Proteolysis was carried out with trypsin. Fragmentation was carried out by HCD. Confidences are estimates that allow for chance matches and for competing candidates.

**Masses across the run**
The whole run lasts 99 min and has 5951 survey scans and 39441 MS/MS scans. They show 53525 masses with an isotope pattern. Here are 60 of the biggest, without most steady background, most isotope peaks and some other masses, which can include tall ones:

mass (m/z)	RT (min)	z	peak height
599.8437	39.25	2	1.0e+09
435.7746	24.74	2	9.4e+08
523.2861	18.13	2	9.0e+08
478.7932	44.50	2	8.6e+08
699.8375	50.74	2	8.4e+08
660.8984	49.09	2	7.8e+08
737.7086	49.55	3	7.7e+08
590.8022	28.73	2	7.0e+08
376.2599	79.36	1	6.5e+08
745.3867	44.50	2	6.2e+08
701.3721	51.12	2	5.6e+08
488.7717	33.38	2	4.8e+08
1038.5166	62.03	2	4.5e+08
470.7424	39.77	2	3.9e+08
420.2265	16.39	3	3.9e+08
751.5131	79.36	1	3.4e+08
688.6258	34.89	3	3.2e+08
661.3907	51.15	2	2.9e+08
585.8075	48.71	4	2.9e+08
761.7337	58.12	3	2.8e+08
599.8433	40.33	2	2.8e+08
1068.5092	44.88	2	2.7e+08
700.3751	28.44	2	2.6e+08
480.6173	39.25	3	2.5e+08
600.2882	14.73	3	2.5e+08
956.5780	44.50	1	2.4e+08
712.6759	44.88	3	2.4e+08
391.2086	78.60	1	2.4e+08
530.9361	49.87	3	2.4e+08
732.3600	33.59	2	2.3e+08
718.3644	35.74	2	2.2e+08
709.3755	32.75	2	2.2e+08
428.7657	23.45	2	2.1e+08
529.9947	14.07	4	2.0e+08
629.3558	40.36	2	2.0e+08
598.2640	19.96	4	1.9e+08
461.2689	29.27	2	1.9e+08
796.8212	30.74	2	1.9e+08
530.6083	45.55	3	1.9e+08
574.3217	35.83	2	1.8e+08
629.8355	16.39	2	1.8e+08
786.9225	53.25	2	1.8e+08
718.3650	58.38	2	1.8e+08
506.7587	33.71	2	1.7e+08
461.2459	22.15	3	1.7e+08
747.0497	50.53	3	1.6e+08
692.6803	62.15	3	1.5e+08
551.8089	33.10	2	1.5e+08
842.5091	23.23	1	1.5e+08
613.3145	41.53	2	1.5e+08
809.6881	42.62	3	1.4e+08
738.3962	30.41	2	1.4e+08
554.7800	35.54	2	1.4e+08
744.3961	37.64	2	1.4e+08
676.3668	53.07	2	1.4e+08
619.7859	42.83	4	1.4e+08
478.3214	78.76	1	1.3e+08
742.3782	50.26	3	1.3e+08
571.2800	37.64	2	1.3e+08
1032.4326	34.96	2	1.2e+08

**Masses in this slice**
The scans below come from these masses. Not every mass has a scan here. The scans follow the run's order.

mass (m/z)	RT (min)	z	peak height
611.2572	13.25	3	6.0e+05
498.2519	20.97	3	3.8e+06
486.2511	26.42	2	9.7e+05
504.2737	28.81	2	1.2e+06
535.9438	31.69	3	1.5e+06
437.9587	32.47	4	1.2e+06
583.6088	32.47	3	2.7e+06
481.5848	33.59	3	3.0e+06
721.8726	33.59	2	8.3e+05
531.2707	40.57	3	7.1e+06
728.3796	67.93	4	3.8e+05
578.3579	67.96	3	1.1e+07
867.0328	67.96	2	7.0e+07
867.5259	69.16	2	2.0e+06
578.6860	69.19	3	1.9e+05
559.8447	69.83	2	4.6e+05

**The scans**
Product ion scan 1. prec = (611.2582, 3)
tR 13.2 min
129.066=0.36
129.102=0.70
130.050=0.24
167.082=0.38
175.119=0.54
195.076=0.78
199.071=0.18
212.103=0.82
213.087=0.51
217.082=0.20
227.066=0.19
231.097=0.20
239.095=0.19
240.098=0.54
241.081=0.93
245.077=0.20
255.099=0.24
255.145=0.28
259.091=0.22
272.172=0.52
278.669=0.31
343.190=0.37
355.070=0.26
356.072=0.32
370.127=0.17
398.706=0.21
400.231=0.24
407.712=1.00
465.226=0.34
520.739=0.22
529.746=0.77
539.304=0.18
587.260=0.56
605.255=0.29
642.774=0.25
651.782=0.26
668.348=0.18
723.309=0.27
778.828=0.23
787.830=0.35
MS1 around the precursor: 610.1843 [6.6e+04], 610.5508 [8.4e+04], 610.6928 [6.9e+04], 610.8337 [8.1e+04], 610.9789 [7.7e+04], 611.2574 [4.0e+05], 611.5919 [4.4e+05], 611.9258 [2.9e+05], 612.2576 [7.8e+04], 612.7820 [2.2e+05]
Annotation:
175.119 → y1+ +R
272.172 → y2+ +P
400.231 → y3+ +Q
278.669 → y4++ +R
343.190 → y5++ +E
407.712 → y6++ +E
465.226 → y7++ +D
529.746 → y8++ +E
587.260 → y9++ +D
651.782 → y10++ +E
723.309 → y11++ +E(+14.02)
787.830 → y12++ +E
255.145 → y2-NH3+
539.304 → y4-NH3+
668.348 → y5-NH3+
398.706 → y6-H2O++
520.739 → y8-H2O++
642.774 → y10-H2O++
778.828 → y12-H2O++
240.098 → b2-H2O+
241.081 → b2-NH3+
370.127 → b3-NH3+
605.255 → p-H2O+++
217.082 → int(ED-CO)
227.066 → int(ED-H2O)
231.097 → int(EE-CO)
245.077 → int(ED)
259.091 → int(EE)
Best hit: QEEE(+14.02)EDEDEERQPR (confidence 85%)

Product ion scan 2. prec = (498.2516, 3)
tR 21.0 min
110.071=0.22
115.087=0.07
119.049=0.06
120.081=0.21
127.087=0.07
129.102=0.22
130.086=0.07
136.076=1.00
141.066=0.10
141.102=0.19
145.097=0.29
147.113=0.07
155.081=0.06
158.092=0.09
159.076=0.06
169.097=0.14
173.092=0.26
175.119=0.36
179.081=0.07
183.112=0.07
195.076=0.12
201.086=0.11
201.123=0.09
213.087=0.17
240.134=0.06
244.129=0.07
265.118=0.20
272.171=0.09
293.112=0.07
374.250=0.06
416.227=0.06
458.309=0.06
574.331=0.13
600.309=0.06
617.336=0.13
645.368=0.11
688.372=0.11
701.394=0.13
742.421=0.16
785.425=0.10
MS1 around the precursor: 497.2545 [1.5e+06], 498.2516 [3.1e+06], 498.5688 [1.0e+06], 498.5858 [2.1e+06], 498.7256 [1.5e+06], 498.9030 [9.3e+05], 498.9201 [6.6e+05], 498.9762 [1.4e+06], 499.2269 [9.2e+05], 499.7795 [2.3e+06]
Annotation:
175.119 → y1+ +R
617.336 → y5+
688.372 → y6+ +A
785.425 → y7+ +P
173.092 → b2+ +TA
244.129 → b3+ +A
158.092 → y1-NH3+
600.309 → y5-NH3+
155.081 → b2-H2O+
145.097 → a2+
141.102 → int(PA-CO)
169.097 → int(PA)
201.086 → int(AE)
240.134 → int(PAA)
265.118 → int(EY-CO)
293.112 → int(EY)
136.076 → immonium Y
Best hit: TAAEYATPAAEK(+43.01)AR (confidence 30%)

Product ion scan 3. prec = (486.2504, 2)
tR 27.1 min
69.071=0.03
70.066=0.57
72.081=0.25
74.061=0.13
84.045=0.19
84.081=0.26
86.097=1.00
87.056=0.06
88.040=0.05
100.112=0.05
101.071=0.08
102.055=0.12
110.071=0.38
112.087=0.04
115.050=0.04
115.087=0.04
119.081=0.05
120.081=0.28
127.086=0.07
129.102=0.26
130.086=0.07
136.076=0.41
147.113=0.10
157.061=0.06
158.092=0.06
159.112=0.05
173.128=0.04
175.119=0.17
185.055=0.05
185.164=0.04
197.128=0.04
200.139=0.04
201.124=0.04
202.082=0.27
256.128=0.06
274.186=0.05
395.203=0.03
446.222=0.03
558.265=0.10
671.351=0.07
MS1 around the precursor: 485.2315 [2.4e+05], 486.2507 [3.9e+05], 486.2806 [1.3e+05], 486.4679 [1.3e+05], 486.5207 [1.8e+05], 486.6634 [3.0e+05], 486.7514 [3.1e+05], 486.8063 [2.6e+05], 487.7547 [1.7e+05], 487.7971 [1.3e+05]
Annotation:
175.119 → y1+ +R
395.203 → y3+ +GY
558.265 → y4+ +Y
671.351 → y5+ +L
202.082 → b2+ +SN
158.092 → y1-NH3+
185.055 → b2-NH3+
72.081 → immonium V
86.097 → immonium L/I
87.056 → immonium N
112.087 → immonium R-NH3
136.076 → immonium Y
Best hit: SNVLYGYR (confidence 99%)

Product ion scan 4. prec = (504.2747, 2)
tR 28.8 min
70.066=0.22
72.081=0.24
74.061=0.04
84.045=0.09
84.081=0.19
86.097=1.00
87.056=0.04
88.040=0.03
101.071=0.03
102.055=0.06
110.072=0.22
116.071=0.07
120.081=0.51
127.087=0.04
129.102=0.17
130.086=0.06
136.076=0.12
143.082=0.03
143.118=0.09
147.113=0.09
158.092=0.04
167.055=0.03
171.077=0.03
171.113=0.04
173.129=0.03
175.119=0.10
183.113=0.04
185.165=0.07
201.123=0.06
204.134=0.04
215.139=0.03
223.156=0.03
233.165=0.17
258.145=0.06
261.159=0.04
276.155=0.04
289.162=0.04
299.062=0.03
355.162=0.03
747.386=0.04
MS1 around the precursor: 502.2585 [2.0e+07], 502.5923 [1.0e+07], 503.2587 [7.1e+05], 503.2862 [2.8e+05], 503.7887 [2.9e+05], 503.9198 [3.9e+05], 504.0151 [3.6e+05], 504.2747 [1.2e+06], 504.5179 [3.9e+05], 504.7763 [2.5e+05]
Annotation:
147.113 → y1+ +K
276.155 → y2+ +E
747.386 → y7+
261.159 → b2+ +FL
129.102 → y1-H2O+
130.086 → y1-NH3+
258.145 → y2-H2O+
233.165 → a2+
143.118 → int(AV-CO)
171.113 → int(AV)
72.081 → immonium V
84.045 → immonium E-H2O
84.081 → immonium K-NH3
86.097 → immonium L/I
88.040 → immonium D
102.055 → immonium E
120.081 → immonium F
Best hit: FLAVDSVEK (confidence 90%)

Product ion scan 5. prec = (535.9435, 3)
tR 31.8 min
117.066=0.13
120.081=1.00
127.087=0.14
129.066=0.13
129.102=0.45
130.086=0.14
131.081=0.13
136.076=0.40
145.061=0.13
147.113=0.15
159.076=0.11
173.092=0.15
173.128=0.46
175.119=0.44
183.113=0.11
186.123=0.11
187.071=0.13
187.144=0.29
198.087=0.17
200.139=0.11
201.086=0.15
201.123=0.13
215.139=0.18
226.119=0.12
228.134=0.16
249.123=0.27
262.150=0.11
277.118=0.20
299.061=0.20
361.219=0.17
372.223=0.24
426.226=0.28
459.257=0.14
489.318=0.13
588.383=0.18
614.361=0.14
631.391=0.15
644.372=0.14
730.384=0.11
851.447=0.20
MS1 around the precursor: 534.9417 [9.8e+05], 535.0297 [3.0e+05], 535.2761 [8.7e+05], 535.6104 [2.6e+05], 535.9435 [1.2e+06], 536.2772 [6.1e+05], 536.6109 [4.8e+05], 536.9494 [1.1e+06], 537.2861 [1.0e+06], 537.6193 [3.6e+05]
Annotation:
147.113 → y1+ +K
372.223 → y3+ +PQ
459.257 → y4+ +S
644.372 → y5+ +K(+57.02)
145.061 → b2+ +GS
129.102 → y1-H2O+
130.086 → y1-NH3+
198.087 → b3-H2O+
117.066 → a2+
120.081 → immonium F
Best hit: GSAEFEELVK(+57.02)SPQK (confidence 40%)

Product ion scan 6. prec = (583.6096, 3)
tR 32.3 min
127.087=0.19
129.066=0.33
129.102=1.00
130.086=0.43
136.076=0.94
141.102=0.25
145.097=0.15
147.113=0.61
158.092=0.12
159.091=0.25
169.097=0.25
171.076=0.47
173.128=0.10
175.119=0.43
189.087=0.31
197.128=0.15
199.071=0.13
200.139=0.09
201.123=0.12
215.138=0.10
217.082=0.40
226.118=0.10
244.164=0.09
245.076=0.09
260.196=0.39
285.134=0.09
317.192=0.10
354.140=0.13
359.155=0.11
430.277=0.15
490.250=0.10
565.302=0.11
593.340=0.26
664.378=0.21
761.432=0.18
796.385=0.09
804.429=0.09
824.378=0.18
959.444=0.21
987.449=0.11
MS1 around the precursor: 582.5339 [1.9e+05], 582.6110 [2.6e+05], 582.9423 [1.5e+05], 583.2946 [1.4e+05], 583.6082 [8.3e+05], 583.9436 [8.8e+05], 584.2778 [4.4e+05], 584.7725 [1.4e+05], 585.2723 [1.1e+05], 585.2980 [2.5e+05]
Annotation:
147.113 → y1+ +K
260.196 → y2+ +I
490.250 → y4+ +DD
804.429 → y6+ +WK
824.378 → y13++
217.082 → b2+ +TD
129.102 → y1-H2O+
130.086 → y1-NH3+
199.071 → b2-H2O+
189.087 → a2+
354.140 → int(SEH)
359.155 → int(KDD)
159.091 → immonium W
Best hit: TDESEHFVWKDDIK (confidence 90%)

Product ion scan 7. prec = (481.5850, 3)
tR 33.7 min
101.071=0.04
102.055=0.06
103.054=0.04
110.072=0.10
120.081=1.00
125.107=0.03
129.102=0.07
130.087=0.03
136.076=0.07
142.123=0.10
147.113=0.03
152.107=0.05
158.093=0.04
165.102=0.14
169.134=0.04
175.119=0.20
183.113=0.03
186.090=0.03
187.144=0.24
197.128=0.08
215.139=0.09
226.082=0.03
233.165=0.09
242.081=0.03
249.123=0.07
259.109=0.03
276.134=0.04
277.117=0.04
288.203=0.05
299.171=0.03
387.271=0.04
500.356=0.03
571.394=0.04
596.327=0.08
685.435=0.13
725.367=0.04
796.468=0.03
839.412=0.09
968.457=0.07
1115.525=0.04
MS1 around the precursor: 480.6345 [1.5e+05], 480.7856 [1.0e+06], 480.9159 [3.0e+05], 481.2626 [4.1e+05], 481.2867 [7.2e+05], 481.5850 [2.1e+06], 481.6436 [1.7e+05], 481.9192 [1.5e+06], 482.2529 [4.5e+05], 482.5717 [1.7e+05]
Annotation:
175.119 → y1+ +R
288.203 → y2+ +I
596.327 → y5+ +NGH
725.367 → y6+ +E
839.412 → y7+ +N
968.457 → y8+ +E
1115.525 → y9+ +F
215.139 → b2+ +LT
158.093 → y1-NH3+
197.128 → b2-H2O+
187.144 → a2+
249.123 → int(FE-CO)
259.109 → int(FE-H2O)
277.117 → int(FE)
102.055 → immonium E
110.072 → immonium H
120.081 → immonium F
Best hit: LTLFENENGHIR (confidence 99%)

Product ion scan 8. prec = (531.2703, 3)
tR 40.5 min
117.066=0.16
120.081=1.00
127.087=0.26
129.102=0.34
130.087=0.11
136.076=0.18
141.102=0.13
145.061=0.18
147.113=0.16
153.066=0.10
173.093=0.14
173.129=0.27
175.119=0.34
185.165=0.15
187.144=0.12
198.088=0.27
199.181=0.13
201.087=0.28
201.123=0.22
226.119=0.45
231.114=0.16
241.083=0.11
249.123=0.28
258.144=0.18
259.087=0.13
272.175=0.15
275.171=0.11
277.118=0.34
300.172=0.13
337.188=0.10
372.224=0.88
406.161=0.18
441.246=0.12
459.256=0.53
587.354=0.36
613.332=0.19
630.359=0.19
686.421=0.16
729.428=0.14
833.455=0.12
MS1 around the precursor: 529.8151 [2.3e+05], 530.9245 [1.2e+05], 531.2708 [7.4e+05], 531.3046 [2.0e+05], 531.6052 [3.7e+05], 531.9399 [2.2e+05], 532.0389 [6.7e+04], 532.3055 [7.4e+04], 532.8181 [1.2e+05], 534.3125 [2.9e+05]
Annotation:
147.113 → y1+ +K
275.171 → y2+ +Q
372.224 → y3+ +P
459.256 → y4+ +S
630.359 → y5+ +K(+43.01)
729.428 → y6+ +V
145.061 → b2+ +GS
129.102 → y1-H2O+
130.087 → y1-NH3+
258.144 → y2-NH3+
441.246 → y4-H2O+
613.332 → y5-NH3+
198.088 → b3-H2O+
117.066 → a2+
173.093 → int(AE-CO)
201.087 → int(AE)
226.119 → int(PQ)
249.123 → int(EF-CO)
277.118 → int(EF)
406.161 → int(EFE)
120.081 → immonium F
Best hit: GSAEFEELVK(+43.01)SPQK (confidence 90%)

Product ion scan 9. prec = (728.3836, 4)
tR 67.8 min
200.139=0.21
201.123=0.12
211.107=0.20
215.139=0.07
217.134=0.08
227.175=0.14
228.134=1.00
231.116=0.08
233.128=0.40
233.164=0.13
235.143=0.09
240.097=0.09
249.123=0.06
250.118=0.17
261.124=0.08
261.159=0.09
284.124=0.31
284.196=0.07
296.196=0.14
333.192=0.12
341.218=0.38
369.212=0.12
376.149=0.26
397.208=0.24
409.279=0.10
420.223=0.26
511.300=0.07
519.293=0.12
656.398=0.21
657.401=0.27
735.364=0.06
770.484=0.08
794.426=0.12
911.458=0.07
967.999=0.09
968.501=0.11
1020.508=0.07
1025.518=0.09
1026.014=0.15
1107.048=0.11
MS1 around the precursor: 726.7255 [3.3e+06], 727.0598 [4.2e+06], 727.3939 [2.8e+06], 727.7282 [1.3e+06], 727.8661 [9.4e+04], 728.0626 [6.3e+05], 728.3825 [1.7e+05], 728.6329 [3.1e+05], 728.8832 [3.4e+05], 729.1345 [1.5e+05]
Annotation:
333.192 → y2+ +WK
420.223 → y3+ +S
519.293 → y4+ +V
911.458 → y15++
967.999 → y16++ +I
1025.518 → y17++ +D
1107.048 → y18++ +Y
228.134 → b2+ +LN
341.218 → b3+ +L
211.107 → b2-NH3+
200.139 → a2+
227.175 → int(LL)
233.128 → int(PY-CO)
233.164 → int(LF-CO)
261.124 → int(PY)
261.159 → int(LF)
376.149 → int(PYD)
968.501 → y16++ M+1
1026.014 → y17++ M+1
Best hit: LNLLFPYDIEIRPPEDESHLVSWK (confidence 90%)

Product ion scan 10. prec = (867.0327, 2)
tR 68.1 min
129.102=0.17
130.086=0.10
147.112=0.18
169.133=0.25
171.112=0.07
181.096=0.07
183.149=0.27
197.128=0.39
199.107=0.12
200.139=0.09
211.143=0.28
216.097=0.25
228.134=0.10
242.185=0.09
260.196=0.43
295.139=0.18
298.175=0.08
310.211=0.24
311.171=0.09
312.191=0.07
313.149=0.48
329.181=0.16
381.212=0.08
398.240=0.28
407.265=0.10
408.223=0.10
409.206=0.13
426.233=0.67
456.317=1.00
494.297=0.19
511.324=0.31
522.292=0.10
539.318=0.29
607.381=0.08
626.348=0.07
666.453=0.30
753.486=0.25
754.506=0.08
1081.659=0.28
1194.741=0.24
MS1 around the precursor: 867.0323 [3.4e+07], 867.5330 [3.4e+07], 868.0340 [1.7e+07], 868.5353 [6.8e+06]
Annotation:
147.112 → y1+ +K
260.196 → y2+ +L
456.317 → y4+ +PV
666.453 → y6+ +PL
753.486 → y7+ +S
1081.659 → y10+ +SQI
1194.741 → y11+ +L
211.143 → b2+ +LP
312.191 → b3+ +T
426.233 → b4+ +N
539.318 → b5+ +I
129.102 → y1-H2O+
130.086 → y1-NH3+
242.185 → y2-H2O+
408.223 → b4-H2O+
409.206 → b4-NH3+
522.292 → b5-NH3+
183.149 → a2+
398.240 → a4+
511.324 → a5+
169.133 → int(PV-CO)
171.112 → int(PT-CO)
181.096 → int(PT-H2O)
197.128 → int(PV)
199.107 → int(PT)
200.139 → int(NI-CO)
216.097 → int(TN)
228.134 → int(NI)
295.139 → int(PTN-H2O)
298.175 → int(ISP)
310.211 → int(LPV)
311.171 → int(TNI-H2O)
313.149 → int(PTN)
329.181 → int(TNI)
407.265 → int(PLPV)
626.348 → int(PTNILS)
Best hit: LPTNILSQISPLPVLK (confidence 99%)

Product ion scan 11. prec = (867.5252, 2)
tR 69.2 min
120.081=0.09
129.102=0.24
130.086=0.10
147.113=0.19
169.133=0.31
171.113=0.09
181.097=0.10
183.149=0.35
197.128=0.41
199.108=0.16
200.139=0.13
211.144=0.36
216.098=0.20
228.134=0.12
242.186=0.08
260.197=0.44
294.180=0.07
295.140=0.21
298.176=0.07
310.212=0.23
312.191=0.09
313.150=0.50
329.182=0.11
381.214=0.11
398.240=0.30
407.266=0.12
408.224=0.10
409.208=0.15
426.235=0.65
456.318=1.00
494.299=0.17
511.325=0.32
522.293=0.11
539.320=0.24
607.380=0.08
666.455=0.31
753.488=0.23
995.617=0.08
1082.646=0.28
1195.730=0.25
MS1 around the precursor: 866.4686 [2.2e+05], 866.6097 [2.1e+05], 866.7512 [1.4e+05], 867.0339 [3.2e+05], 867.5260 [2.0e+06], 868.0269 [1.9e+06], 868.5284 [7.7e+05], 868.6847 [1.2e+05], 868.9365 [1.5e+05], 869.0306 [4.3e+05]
Relative to scan 10, this peptide measures about 0.99 Da heavier. The peaks in common include scan 10's b3+, b4+, b5+, y1+, y2+, y4+, y6+ and y7+. Moved by the same mass: that scan's y10+ to 1082.646, y11+ to 1195.730.
Annotation:
147.113 → y1+ +K
260.197 → y2+ +L
456.318 → y4+ +PV
666.455 → y6+ +PL
753.488 → y7+ +S
995.617 → y9+ +Q(+0.98)I
1082.646 → y10+ +S
1195.730 → y11+ +L
211.144 → b2+ +LP
312.191 → b3+ +T
426.235 → b4+ +N
539.320 → b5+ +I
129.102 → y1-H2O+
130.086 → y1-NH3+
242.186 → y2-H2O+
294.180 → b3-H2O+
408.224 → b4-H2O+
409.208 → b4-NH3+
522.293 → b5-NH3+
183.149 → a2+
398.240 → a4+
511.325 → a5+
169.133 → int(PV-CO)
171.113 → int(PT-CO)
181.097 → int(PT-H2O)
197.128 → int(PV)
199.108 → int(PT)
200.139 → int(NI-CO)
216.098 → int(TN)
228.134 → int(NI)
295.140 → int(PTN-H2O)
298.176 → int(ISP)
310.212 → int(LPV)
313.150 → int(PTN)
329.182 → int(TNI)
407.266 → int(PLPV)
Best hit: LPTNILSQ(+0.98)ISPLPVLK (confidence 98%)

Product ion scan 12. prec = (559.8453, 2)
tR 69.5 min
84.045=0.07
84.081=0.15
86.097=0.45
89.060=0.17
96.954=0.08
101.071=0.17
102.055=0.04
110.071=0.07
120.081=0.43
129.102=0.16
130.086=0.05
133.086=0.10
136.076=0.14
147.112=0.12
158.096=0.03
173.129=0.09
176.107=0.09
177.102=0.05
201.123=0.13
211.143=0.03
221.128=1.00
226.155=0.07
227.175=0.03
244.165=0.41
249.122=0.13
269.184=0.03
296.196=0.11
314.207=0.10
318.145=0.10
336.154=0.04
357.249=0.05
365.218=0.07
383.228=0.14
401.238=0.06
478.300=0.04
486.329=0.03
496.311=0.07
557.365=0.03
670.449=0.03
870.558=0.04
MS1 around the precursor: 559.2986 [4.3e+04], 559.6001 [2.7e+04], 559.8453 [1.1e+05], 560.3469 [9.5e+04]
Annotation:
147.112 → y1+ +K
244.165 → y2+ +P
357.249 → y3+ +L
557.365 → y5+ +SL
670.449 → y6+ +L
870.558 → y8+ +SL
249.122 → b2+ +TF
336.154 → b3+ +S
129.102 → y1-H2O+
130.086 → y1-NH3+
226.155 → y2-H2O+
318.145 → b3-H2O+
221.128 → a2+
173.129 → int(SL-CO)
201.123 → int(SL)
211.143 → int(LP)
227.175 → int(LL)
296.196 → int(SLL-H2O)
314.207 → int(SLL)
401.238 → int(SLLS)
84.081 → immonium K-NH3
86.097 → immonium L/I
120.081 → immonium F
Best hit: TFSLLSLLPK (confidence 99%)

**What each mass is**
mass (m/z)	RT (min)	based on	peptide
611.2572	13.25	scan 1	QEEE(+14.02)EDEDEERQPR
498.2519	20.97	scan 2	TAAEYATPAAEK(+43.01)AR (only a guess)
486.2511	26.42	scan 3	SNVLYGYR
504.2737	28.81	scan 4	FLAVDSVEK
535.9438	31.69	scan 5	GSAEFEELVK(+57.02)SPQK (only a guess)
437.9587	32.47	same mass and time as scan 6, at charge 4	TDESEHFVWKDDIK
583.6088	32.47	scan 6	TDESEHFVWKDDIK
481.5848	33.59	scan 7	LTLFENENGHIR
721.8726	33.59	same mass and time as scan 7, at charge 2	LTLFENENGHIR
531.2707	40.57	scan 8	GSAEFEELVK(+43.01)SPQK
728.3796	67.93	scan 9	LNLLFPYDIEIRPPEDESHLVSWK
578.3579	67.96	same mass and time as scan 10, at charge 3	LPTNILSQISPLPVLK
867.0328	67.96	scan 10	LPTNILSQISPLPVLK
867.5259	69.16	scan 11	LPTNILSQ(+0.98)ISPLPVLK
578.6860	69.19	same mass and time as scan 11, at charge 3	LPTNILSQ(+0.98)ISPLPVLK
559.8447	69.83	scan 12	TFSLLSLLPK